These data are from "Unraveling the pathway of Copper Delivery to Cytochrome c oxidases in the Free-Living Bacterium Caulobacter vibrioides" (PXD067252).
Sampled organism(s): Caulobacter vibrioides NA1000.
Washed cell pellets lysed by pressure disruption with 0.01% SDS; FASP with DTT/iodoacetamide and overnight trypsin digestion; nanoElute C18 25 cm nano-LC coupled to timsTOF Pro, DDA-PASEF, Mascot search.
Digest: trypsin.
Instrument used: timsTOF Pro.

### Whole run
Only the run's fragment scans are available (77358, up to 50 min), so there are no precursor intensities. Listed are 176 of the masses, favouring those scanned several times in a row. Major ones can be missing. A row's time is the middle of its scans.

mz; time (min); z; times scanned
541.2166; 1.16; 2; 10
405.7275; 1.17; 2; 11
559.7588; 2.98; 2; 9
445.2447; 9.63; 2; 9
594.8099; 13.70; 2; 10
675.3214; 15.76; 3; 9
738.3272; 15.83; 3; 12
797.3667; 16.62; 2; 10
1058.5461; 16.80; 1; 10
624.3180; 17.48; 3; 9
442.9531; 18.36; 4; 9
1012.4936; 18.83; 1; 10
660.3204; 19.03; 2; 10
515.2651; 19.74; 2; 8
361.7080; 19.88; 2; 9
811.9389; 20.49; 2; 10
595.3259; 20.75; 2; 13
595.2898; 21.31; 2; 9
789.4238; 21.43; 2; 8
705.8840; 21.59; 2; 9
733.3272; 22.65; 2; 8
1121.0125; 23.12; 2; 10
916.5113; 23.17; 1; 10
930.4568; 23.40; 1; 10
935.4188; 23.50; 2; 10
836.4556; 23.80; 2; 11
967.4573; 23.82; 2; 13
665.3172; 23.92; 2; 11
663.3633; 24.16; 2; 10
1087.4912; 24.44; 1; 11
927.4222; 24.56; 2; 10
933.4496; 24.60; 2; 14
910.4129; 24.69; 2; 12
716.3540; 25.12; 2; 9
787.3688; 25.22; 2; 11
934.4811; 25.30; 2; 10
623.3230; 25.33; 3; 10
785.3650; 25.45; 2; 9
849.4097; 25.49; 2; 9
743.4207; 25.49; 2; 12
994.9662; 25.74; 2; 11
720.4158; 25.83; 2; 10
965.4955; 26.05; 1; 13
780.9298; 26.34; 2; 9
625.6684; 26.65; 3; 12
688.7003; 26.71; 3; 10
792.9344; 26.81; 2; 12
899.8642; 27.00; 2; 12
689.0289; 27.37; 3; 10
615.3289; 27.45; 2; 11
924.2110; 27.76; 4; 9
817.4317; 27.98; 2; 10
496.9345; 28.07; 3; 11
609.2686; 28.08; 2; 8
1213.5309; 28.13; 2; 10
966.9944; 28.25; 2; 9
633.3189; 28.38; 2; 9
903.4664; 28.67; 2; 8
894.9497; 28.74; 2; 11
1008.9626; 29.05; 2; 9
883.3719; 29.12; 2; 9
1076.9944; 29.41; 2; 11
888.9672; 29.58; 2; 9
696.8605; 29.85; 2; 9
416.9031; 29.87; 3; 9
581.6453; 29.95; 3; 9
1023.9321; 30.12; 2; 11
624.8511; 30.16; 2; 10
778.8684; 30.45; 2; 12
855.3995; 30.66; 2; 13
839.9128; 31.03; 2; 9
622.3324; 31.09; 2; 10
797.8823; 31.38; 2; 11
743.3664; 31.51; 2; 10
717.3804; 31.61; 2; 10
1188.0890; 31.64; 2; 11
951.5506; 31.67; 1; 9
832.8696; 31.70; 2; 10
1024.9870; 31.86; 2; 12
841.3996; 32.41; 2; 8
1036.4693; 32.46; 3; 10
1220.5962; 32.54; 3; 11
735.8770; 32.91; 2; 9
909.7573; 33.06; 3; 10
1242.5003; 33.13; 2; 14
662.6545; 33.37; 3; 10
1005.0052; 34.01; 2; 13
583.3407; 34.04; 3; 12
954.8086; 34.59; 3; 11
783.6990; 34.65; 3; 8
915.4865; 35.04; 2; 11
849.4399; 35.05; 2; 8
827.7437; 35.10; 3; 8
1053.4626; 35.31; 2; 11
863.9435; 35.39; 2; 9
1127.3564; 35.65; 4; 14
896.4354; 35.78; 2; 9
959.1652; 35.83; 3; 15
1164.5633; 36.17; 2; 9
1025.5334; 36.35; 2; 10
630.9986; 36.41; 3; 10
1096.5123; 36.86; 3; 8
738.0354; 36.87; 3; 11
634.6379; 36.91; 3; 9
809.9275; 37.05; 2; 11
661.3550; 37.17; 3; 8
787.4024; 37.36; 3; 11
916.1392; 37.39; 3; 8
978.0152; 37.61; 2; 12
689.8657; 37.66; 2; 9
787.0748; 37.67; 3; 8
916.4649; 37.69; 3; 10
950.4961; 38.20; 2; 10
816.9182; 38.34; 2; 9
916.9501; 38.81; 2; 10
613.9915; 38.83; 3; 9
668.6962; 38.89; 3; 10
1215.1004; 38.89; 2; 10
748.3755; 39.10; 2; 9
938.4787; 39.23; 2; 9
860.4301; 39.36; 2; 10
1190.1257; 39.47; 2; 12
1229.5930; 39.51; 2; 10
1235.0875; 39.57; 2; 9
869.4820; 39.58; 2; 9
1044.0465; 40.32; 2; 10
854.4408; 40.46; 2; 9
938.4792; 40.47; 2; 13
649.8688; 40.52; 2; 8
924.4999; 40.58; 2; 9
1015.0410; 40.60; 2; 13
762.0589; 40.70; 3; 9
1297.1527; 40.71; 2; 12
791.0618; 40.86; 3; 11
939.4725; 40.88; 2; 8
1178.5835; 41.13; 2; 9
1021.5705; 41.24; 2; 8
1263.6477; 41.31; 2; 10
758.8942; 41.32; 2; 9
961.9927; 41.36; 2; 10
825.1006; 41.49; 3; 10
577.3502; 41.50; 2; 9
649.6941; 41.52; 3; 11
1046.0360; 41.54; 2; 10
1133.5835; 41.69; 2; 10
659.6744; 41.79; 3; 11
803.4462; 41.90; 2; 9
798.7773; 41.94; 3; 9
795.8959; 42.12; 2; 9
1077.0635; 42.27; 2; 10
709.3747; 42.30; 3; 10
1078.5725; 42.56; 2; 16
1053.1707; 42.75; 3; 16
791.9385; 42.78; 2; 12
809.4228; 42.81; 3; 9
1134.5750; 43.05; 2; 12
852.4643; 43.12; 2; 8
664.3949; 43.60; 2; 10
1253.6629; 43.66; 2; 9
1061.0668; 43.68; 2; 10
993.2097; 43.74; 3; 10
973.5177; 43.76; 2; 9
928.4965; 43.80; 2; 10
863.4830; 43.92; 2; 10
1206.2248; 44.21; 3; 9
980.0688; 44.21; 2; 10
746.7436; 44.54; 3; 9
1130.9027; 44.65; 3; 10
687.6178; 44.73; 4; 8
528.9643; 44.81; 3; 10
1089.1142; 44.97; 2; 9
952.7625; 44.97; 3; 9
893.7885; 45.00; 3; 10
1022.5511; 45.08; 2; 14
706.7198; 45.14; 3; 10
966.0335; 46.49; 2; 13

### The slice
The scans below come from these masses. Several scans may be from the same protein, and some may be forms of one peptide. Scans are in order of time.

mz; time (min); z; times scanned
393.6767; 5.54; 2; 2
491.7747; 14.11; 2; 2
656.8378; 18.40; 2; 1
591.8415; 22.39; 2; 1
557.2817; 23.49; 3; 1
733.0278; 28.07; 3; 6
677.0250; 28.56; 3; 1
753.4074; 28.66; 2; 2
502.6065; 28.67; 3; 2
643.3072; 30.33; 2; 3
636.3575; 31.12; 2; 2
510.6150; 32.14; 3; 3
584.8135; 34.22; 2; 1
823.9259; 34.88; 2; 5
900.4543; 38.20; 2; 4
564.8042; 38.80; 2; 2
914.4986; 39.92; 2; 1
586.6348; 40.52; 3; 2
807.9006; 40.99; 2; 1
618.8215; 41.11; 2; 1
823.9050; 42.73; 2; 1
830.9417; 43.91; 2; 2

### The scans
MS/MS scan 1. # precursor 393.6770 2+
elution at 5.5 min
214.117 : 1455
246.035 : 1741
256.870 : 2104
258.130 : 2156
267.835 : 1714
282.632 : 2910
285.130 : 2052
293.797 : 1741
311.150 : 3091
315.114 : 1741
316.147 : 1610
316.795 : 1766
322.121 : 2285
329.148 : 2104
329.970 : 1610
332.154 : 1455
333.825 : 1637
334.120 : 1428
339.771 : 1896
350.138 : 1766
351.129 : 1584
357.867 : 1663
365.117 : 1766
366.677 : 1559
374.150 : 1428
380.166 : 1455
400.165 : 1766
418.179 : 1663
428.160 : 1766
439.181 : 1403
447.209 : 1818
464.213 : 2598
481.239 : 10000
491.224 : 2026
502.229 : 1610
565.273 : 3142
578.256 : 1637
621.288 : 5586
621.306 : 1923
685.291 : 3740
Candidate: TGM[Oxidation]YNGK
Confidence: 0.90
Source protein: Large ribosomal subunit protein bL32 (rpmF, B8GW65)
Assignments: [(481.24, "y4"), (685.29, "y6"), (464.21, "y4-NH3")]

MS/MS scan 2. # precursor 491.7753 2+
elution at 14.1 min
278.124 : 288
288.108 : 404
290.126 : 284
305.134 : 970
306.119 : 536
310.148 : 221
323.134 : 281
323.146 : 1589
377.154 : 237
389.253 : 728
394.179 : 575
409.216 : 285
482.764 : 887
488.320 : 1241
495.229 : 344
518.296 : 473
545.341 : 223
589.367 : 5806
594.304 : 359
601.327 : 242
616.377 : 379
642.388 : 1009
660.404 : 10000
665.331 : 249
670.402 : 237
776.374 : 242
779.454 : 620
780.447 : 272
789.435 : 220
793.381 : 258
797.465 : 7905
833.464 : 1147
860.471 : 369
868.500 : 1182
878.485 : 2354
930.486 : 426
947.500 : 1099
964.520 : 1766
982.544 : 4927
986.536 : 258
Candidate: NAHATVITR
Confidence: 0.99
Source protein: Glycerol-3-phosphate dehydrogenase [NAD(P)+] (gpsA, P58141)
Assignments: [(660.40, "y6"), (797.47, "y7"), (589.37, "y5"), (982.54, "precursor"), (323.15, "b3"), (488.32, "y4"), (868.50, "y8"), (642.39, "y6-H2O"), (305.13, "b3-H2O"), (482.76, "precursor-H2O(2+)"), (389.25, "y3"), (779.45, "y7-H2O"), (394.18, "b4"), (306.12, "b3-NH3"), (594.30, "b6"), (495.23, "b5"), (409.22, "int(HATV)"), (780.45, "y7-NH3"), (377.15, "b4-NH3")]

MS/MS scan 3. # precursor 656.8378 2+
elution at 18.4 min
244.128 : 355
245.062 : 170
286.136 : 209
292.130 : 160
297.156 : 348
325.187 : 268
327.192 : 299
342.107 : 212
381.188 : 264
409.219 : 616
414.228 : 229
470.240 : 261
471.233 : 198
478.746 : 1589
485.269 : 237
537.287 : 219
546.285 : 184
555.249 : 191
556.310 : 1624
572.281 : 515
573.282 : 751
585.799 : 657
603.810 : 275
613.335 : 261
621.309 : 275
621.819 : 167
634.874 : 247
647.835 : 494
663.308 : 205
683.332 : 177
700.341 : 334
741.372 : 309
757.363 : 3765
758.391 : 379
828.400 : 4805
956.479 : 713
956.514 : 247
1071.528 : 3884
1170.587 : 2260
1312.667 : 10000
Candidate: AAVDKAGQYAYR
Confidence: 0.99
Source protein: Large ribosomal subunit protein bL20 (rplT, B8H308)
Assignments: [(1312.67, "precursor"), (828.40, "y7"), (1071.53, "y9"), (757.36, "y6"), (1170.59, "y10"), (556.31, "b6"), (478.75, "y8(2+)"), (956.48, "y8"), (585.80, "y10(2+)"), (409.22, "y3"), (572.28, "y4"), (647.84, "precursor-H2O(2+)"), (244.13, "int(DK)"), (700.34, "y5"), (621.31, "y11(2+)"), (470.24, "y8-NH3(2+)"), (613.34, "b7"), (485.27, "b5"), (555.25, "y4-NH3"), (292.13, "int(QY)")]

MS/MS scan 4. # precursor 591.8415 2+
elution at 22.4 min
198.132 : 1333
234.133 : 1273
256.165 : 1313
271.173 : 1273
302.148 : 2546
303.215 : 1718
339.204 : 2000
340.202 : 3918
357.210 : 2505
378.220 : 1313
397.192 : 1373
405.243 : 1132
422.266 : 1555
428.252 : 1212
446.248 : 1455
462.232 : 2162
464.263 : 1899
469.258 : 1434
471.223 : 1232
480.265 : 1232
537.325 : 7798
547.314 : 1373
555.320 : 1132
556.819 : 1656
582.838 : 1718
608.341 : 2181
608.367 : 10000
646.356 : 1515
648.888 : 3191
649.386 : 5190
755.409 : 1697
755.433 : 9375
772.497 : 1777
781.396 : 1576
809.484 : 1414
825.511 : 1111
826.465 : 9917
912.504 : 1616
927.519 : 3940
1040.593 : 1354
Candidate: AALTAFAPHRK
Confidence: 0.99
Source protein: Glycerol-3-phosphate dehydrogenase [NAD(P)+] (gpsA, P58141)
Assignments: [(608.37, "y5"), (826.47, "y7"), (755.43, "y6"), (537.33, "y4"), (927.52, "y8"), (357.21, "b4"), (339.20, "b4-H2O"), (464.26, "y8(2+)"), (303.22, "y2"), (582.84, "precursor-H2O(2+)"), (422.27, "y3-H2O"), (646.36, "b7"), (547.31, "y10-H2O(2+)"), (1040.59, "y9"), (256.17, "b3"), (378.22, "y6(2+)"), (428.25, "b5")]

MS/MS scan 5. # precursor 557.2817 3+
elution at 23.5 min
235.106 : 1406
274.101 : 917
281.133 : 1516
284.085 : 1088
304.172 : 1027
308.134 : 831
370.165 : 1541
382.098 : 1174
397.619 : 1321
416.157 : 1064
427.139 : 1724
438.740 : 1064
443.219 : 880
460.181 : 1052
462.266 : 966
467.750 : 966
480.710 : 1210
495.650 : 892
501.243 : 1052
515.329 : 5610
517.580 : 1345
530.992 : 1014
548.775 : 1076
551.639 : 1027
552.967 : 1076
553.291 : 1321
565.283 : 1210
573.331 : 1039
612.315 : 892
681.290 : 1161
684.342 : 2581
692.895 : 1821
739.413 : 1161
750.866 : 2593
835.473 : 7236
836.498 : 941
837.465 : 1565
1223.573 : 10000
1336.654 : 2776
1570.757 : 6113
Candidate: VAYLSSDLHEHATAR
Confidence: 0.90
Source protein: protein O-GlcNAc transferase (CCNA_03834, A0A0H3CG57)
Assignments: [(1223.57, "y11"), (1570.76, "y14"), (1336.65, "y12"), (684.34, "y6"), (467.75, "y8(2+)")]

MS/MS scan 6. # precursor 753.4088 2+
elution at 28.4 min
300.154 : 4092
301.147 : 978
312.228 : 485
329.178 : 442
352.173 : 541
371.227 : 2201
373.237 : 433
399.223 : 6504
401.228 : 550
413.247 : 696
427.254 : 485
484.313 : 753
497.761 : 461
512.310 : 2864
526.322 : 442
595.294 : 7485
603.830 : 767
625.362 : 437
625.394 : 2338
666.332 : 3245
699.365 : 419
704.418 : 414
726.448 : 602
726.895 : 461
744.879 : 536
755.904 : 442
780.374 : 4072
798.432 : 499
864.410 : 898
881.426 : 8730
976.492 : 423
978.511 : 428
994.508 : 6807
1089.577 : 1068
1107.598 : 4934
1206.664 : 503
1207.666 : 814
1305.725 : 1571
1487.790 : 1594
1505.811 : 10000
Candidate: AEVVILTNAPEHGR
Confidence: 0.99
Source protein: HAD family hydrolase (CCNA_02548, A0A0H3CA24)
Assignments: [(1505.81, "precursor"), (881.43, "y8"), (595.29, "y5"), (994.51, "y9"), (399.22, "b4"), (1107.60, "y10"), (300.15, "b3"), (780.37, "y7"), (666.33, "y6"), (512.31, "b5"), (625.39, "b6"), (371.23, "a4"), (1305.73, "y12"), (1089.58, "y10-H2O"), (864.41, "y8-NH3"), (603.83, "y11(2+)"), (484.31, "a5"), (726.45, "b7"), (352.17, "y3-NH3"), (1206.66, "y11"), (312.23, "int(VVI)"), (497.76, "y9(2+)"), (976.49, "y9-H2O")]

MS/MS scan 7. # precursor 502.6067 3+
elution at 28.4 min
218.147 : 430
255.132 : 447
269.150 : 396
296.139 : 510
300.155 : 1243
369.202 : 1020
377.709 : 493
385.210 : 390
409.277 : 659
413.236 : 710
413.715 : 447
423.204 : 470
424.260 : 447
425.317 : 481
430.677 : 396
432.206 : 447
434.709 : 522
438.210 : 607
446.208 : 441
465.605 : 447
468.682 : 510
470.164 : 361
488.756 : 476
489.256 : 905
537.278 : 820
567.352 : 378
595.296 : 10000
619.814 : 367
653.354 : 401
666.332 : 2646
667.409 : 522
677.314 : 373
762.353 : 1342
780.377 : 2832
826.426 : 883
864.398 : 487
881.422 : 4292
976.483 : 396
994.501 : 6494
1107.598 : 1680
The same neutral mass as scan 6, in a different charge state and at about the same time. The peaks in common include scan 6's b3, y5, y6, y7, y8, y9 and y10.
Candidate: AEVVILTNAPEHGR
Confidence: 0.99
Source protein: HAD family hydrolase (CCNA_02548, A0A0H3CA24)
Assignments: [(595.30, "y5"), (994.50, "y9"), (881.42, "y8"), (780.38, "y7"), (666.33, "y6"), (1107.60, "y10"), (762.35, "y7-H2O"), (300.16, "b3"), (369.20, "y3"), (864.40, "y8-NH3"), (488.76, "y9-H2O(2+)"), (432.21, "y8-H2O(2+)"), (976.48, "y9-H2O")]

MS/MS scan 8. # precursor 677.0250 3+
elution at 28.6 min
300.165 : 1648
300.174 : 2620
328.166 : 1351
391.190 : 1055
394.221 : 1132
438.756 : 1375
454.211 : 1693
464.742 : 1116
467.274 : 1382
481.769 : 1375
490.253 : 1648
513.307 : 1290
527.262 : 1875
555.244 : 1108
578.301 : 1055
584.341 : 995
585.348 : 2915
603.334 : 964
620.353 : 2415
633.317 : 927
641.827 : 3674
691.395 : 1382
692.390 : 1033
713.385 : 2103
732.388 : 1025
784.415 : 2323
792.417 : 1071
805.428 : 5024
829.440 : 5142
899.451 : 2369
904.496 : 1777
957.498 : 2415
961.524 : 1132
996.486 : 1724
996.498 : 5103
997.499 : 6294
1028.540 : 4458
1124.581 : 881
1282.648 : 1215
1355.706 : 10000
Candidate: no reliable match
Several fragments fit a peptide of similar m/z: QVHAALANVGAPDAEAAPTPK, charge 3, m/z 676.69; its peaks: y6 584.34, b6 620.35, y7 713.39, y8 784.42, b8 805.43, y9 899.45, b9 904.50, b10 961.52, y10 996.50

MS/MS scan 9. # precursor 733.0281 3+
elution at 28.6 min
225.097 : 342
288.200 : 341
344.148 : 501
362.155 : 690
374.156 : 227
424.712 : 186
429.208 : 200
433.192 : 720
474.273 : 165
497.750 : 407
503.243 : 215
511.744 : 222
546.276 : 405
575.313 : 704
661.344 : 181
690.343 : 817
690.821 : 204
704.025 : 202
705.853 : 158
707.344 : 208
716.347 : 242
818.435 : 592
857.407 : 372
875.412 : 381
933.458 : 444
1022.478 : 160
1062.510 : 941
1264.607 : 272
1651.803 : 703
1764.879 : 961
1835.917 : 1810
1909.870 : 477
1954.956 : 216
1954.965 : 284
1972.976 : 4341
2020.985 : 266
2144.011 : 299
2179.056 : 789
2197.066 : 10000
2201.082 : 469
Candidate: SHHALGANSFIEDKDTGELR
Confidence: 0.99
Source protein: Large ribosomal subunit protein bL32 (rpmF, B8GW65)
Assignments: [(2197.07, "precursor"), (1972.98, "y18"), (1835.92, "y17"), (1764.88, "y16"), (1062.51, "y9"), (690.34, "y6"), (433.19, "b4"), (575.31, "y5"), (1651.80, "y15"), (362.16, "b3"), (818.44, "y7"), (344.15, "b3-H2O"), (1909.87, "b18"), (933.46, "y8"), (546.28, "b5"), (875.41, "b9"), (857.41, "b9-H2O"), (225.10, "b2"), (288.20, "y2"), (1954.97, "y18-H2O"), (1264.61, "b12"), (511.74, "b10(2+)"), (429.21, "b9-H2O(2+)"), (474.27, "y4"), (1022.48, "b10")]

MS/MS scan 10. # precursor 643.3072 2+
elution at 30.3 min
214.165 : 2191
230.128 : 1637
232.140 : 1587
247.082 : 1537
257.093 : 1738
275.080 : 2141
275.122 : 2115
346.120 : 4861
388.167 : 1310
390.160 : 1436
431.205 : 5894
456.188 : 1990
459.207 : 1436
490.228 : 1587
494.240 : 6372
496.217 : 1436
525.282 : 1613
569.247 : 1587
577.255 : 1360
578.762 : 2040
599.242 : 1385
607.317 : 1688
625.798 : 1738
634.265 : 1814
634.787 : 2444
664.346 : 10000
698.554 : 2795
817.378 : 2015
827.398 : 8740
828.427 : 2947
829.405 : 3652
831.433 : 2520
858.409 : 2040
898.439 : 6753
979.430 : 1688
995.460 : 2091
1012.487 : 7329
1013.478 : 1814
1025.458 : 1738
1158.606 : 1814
Candidate: LC[Carbamidomethyl]NAYGLTMSR
Confidence: 0.99
Source protein: Cupin domain transcriptional regulator (CCNA_02073, A0A0H3C8W9)
Assignments: [(664.35, "y6"), (827.40, "y7"), (1012.49, "y9"), (898.44, "y8"), (494.24, "y4"), (431.21, "a4"), (346.12, "int(C[Carbamidomethyl]NA)"), (634.79, "precursor-NH3(2+)"), (275.08, "int(C[Carbamidomethyl]N)"), (995.46, "y9-NH3"), (607.32, "y5"), (459.21, "b4"), (388.17, "b3")]

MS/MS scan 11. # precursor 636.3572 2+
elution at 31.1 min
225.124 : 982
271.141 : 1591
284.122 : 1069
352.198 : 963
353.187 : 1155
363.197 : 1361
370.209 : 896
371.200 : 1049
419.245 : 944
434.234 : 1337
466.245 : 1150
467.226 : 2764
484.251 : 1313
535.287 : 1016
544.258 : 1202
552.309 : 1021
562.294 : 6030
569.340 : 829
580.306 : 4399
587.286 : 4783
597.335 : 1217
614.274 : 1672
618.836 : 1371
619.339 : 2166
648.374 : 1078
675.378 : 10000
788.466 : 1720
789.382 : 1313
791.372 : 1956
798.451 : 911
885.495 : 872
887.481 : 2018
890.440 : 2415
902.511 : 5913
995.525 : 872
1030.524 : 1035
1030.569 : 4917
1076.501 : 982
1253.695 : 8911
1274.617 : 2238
Candidate: none found

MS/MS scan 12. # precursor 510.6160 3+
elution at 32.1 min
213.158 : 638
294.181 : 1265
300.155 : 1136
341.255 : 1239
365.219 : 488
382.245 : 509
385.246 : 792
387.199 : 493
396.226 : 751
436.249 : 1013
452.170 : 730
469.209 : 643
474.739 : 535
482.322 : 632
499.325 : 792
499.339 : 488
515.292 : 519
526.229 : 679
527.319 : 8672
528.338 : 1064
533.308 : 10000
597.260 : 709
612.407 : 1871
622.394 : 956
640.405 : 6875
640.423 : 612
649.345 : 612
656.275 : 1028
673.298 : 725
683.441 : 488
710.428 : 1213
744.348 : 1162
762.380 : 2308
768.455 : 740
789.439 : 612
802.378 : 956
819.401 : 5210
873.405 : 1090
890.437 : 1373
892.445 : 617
Candidate: KVLADIAGNDPAAFK
Confidence: 0.99
Source protein: Large ribosomal subunit protein bL20 (rplT, B8H308)
Assignments: [(533.31, "y5"), (527.32, "b5"), (640.41, "b6"), (819.40, "y8"), (762.38, "y7"), (612.41, "a6"), (890.44, "y9"), (294.18, "y2"), (341.26, "b3"), (300.16, "int(LAD)"), (873.41, "y9-NH3"), (622.39, "b6-H2O"), (802.38, "y8-NH3"), (499.33, "a5"), (768.46, "b8"), (365.22, "y3")]

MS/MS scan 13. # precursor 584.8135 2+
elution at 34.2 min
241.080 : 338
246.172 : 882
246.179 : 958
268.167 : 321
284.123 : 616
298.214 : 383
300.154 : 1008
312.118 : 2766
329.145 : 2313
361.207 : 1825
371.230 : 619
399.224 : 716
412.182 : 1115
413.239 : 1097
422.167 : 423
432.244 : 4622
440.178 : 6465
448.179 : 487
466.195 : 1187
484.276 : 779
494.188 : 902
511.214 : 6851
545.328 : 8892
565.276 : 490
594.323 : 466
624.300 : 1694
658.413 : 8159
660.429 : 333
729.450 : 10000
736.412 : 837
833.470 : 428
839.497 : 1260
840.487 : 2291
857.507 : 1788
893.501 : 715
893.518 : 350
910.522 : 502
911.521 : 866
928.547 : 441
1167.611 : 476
Candidate: [Gln->pyro-Glu]-QQGVDIAVDLK
Confidence: 0.60
Source protein: protein O-GlcNAc transferase (CCNA_03834, A0A0H3CG57), if the peptide is right
Assignments: [(545.33, "y5"), (658.41, "y6"), (511.21, "b5"), (624.30, "b6"), (300.15, "int(DIA)"), (494.19, "b5-NH3"), (911.52, "y9-H2O"), (399.22, "int(VDIA)")]

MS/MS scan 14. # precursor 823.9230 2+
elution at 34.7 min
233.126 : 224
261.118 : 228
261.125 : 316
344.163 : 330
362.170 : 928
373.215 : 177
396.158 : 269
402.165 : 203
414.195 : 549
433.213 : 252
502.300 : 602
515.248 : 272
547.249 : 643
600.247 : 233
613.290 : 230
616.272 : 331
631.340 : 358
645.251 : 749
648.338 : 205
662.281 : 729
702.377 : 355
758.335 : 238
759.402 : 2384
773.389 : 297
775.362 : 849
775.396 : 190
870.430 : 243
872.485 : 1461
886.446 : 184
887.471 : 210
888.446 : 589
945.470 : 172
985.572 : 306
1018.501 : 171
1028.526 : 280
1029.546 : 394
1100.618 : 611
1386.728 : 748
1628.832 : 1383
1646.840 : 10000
Candidate: PYTANDLIGAEAGGAVK
Confidence: 0.99
Source protein: Glycerol-3-phosphate dehydrogenase [NAD(P)+] (gpsA, P58141)
Assignments: [(1646.84, "precursor"), (759.40, "y9"), (872.49, "y10"), (362.17, "b3"), (775.36, "b7"), (645.25, "b6-NH3"), (1386.73, "y15"), (662.28, "b6"), (547.25, "b5"), (502.30, "y6"), (888.45, "b8"), (631.34, "y7"), (702.38, "y8"), (344.16, "b3-H2O"), (261.13, "b2"), (985.57, "y11"), (433.21, "b4"), (870.43, "b8-H2O"), (758.34, "b7-NH3"), (233.13, "a2"), (402.17, "int(TAND)"), (775.40, "y16(2+)"), (945.47, "b9")]

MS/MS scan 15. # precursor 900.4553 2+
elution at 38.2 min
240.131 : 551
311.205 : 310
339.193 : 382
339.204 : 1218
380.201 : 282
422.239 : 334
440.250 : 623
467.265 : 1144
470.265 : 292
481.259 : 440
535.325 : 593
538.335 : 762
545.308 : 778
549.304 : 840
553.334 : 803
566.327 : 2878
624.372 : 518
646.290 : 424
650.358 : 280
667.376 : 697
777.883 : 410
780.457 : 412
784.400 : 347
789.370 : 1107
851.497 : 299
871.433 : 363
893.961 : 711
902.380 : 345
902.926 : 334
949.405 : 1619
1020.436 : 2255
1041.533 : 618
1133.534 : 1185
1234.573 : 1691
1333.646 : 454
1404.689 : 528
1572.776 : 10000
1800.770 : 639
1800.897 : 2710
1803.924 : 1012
Candidate: NLPAAVTLAC[Carbamidomethyl]EDEALGR
Confidence: 0.99
Source protein: Glycerol-3-phosphate dehydrogenase [NAD(P)+] (gpsA, P58141)
Assignments: [(1572.78, "y15"), (566.33, "b6"), (1020.44, "y9"), (1234.57, "y11"), (949.41, "y8"), (339.20, "int(PAAV)"), (1133.53, "y10"), (467.27, "b5"), (789.37, "y7"), (549.30, "b6-NH3"), (553.33, "int(PAAVTL)"), (545.31, "y5"), (538.34, "a6"), (667.38, "b7"), (440.25, "int(PAAVT)"), (1404.69, "y13"), (1333.65, "y12"), (780.46, "b8"), (777.88, "y15-H2O(2+)"), (851.50, "b9"), (650.36, "b7-NH3")]

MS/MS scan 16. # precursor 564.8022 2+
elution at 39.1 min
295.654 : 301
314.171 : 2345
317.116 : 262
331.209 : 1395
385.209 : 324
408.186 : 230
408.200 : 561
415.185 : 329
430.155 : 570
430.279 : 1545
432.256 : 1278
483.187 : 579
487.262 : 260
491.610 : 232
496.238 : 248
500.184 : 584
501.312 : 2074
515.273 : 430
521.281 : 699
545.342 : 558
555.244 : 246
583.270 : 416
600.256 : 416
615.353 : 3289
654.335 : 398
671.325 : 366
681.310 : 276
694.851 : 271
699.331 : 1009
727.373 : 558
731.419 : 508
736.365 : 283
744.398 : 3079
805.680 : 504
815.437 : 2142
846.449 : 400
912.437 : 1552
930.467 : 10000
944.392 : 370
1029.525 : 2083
Candidate: unknown

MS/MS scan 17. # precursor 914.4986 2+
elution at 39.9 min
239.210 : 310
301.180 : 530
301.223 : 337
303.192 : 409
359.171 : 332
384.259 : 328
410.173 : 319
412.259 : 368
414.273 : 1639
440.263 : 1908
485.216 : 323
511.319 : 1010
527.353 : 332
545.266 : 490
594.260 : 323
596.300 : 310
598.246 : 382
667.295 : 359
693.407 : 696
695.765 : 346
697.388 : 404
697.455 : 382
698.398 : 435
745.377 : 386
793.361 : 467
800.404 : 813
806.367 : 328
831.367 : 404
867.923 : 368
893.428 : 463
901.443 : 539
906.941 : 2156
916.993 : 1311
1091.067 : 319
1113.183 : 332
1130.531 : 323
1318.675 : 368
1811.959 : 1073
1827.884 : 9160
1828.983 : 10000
Candidate: VIAQVGETMSDGLILPGK
Confidence: 0.60
Also possible: VIAQVGETMSDGLLLPGK (0.30)
Source protein: dTDP-glucose 4,6-dehydratase (CCNA_01439, A0A0H3C7C2)
Assignments, assuming the first: [(414.27, "y4"), (511.32, "b5"), (697.39, "b7"), (697.46, "y7"), (412.26, "b4"), (527.35, "y5"), (384.26, "a4")]

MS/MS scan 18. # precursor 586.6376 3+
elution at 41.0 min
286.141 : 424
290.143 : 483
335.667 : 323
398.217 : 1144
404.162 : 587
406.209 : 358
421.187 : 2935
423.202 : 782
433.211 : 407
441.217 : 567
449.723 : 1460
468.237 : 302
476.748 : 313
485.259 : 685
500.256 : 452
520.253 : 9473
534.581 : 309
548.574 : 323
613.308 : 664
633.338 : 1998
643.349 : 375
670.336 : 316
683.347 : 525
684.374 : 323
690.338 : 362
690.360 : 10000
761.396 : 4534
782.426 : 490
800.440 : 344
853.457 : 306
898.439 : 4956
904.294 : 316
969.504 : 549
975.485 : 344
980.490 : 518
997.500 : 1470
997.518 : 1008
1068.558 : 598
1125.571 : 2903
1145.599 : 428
Candidate: SQFIHGLDVAGIVMDR
Confidence: 0.99
Source protein: Large ribosomal subunit protein bL20 (rplT, B8H308)
Assignments: [(690.36, "y6"), (520.25, "y4"), (898.44, "b8"), (761.40, "y7"), (421.19, "y3"), (1125.57, "b11"), (633.34, "y5"), (449.72, "b8(2+)"), (398.22, "int(FIH)"), (997.52, "b9"), (613.31, "b5"), (1068.56, "b10"), (404.16, "y3-NH3"), (441.22, "b8-NH3(2+)"), (980.49, "b9-NH3"), (290.14, "y2"), (1145.60, "y11"), (286.14, "int(GLD)"), (975.49, "y9"), (335.67, "b6(2+)"), (670.34, "b6")]

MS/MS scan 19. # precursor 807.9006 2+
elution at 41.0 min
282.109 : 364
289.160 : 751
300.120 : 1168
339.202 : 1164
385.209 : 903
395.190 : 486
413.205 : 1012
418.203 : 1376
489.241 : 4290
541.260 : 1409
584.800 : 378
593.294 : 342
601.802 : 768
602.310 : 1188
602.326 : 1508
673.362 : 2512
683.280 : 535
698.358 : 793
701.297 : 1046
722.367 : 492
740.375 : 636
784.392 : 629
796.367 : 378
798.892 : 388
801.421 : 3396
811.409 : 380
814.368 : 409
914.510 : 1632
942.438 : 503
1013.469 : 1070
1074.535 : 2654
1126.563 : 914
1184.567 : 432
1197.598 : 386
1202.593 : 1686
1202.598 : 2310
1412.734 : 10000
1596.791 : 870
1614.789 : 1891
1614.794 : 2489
Candidate: unassigned

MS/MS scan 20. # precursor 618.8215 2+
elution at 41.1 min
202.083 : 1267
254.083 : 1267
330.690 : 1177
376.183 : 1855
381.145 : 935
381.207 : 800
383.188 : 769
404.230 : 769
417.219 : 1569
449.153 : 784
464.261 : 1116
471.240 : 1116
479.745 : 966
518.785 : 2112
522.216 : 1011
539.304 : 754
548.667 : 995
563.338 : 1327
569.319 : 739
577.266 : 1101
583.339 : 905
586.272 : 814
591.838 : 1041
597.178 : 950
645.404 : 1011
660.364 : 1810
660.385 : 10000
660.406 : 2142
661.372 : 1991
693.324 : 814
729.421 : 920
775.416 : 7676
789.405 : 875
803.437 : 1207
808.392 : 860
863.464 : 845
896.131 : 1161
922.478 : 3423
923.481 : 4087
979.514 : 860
Candidate: SNLFDPVAFAR
Confidence: 0.99
Source protein: protein O-GlcNAc transferase (CCNA_03834, A0A0H3CG57)
Assignments: [(660.39, "y6"), (775.42, "y7"), (922.48, "y8"), (563.34, "y5"), (202.08, "b2"), (330.69, "y6(2+)"), (464.26, "y4"), (577.27, "b5")]

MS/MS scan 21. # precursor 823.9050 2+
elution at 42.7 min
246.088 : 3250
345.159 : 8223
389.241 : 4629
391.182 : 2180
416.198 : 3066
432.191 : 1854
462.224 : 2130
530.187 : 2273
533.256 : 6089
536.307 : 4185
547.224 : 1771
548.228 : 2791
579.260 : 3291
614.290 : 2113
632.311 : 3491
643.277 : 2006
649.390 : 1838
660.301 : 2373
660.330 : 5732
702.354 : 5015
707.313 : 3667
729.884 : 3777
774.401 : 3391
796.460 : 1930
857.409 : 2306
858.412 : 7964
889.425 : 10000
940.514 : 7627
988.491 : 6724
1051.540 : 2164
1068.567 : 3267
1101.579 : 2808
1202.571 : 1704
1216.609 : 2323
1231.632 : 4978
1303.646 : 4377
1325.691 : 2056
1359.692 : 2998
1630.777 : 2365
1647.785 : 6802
Candidate: unassigned
Several fragments fit a peptide of similar m/z: GMVGAYQGSFIFLEK, charge 2, m/z 823.92; its peaks: b4 345.16, y3 389.24, b5 416.20, y4 536.31, b6 579.26, y5 649.39, b7 707.31, y6 796.46, y8 940.51, y9 1068.57, y10 1231.63, y12 1359.69

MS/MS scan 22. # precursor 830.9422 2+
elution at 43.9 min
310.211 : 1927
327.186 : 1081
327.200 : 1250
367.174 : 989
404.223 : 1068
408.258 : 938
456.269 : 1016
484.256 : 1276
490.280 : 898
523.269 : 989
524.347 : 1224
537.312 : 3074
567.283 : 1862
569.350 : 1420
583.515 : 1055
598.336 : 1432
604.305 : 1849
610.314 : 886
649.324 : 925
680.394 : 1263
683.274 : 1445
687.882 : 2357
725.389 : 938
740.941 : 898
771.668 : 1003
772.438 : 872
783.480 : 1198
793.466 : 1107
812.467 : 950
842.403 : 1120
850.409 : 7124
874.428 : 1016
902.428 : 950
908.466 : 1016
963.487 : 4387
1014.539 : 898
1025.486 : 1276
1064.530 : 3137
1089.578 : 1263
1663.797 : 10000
Candidate: MGVPVLTLPGESFASR
Confidence: 0.90
Source protein: protein O-GlcNAc transferase (CCNA_03834, A0A0H3CG57)
Assignments: [(850.41, "y8"), (963.49, "y9"), (1064.53, "y10"), (310.21, "int(PVL)"), (567.28, "y5"), (484.26, "b5"), (793.47, "b8-H2O"), (367.17, "b4-H2O")]

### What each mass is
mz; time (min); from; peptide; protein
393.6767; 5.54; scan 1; TGM[Oxidation]YNGK; rpmF
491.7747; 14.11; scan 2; NAHATVITR; gpsA
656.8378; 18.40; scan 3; AAVDKAGQYAYR; rplT
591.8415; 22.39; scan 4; AALTAFAPHRK; gpsA
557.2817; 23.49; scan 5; VAYLSSDLHEHATAR; protein O-GlcNAc transferase (A0A0H3CG57)
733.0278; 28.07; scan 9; SHHALGANSFIEDKDTGELR; rpmF
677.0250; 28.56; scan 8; unknown; -
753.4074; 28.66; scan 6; AEVVILTNAPEHGR; HAD family hydrolase (A0A0H3CA24)
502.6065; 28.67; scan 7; AEVVILTNAPEHGR; HAD family hydrolase (A0A0H3CA24)
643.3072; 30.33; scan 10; LC[Carbamidomethyl]NAYGLTMSR; Cupin domain transcriptional regulator (A0A0H3C8W9)
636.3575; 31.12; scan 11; unknown; -
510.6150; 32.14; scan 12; KVLADIAGNDPAAFK; rplT
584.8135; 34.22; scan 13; [Gln->pyro-Glu]-QQGVDIAVDLK (uncertain); protein O-GlcNAc transferase (A0A0H3CG57), if the peptide is right
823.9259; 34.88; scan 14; PYTANDLIGAEAGGAVK; gpsA
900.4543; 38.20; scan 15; NLPAAVTLAC[Carbamidomethyl]EDEALGR; gpsA
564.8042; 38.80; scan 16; unknown; -
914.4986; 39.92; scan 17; VIAQVGETMSDGLILPGK (I or L uncertain); dTDP-glucose 4,6-dehydratase (A0A0H3C7C2)
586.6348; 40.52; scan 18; SQFIHGLDVAGIVMDR; rplT
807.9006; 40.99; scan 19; unknown; -
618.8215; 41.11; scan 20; SNLFDPVAFAR; protein O-GlcNAc transferase (A0A0H3CG57)
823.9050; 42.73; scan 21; unknown; -
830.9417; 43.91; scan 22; MGVPVLTLPGESFASR; protein O-GlcNAc transferase (A0A0H3CG57)

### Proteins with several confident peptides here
- Scans 1 and 9: 2 peptides of Large ribosomal subunit protein bL32 (rpmF, B8GW65). These scans cover residues 18-37 and 46-52 of its 60 residues.
- Scans 2, 4, 14 and 15: 4 peptides of Glycerol-3-phosphate dehydrogenase [NAD(P)+] (gpsA, P58141). These scans cover residues 87-97, 145-161, 174-190 and 208-216 of its 331 residues.
- Scans 3, 12 and 18: 3 peptides of Large ribosomal subunit protein bL20 (rplT, B8H308). These scans cover residues 37-48 and 77-107 of its 118 residues.
- Scans 5, 20 and 22: 3 peptides of protein O-GlcNAc transferase (CCNA_03834, A0A0H3CG57). These scans cover residues 249-263, 513-528 and 574-584 of its 596 residues. Scan 13 may belong here too.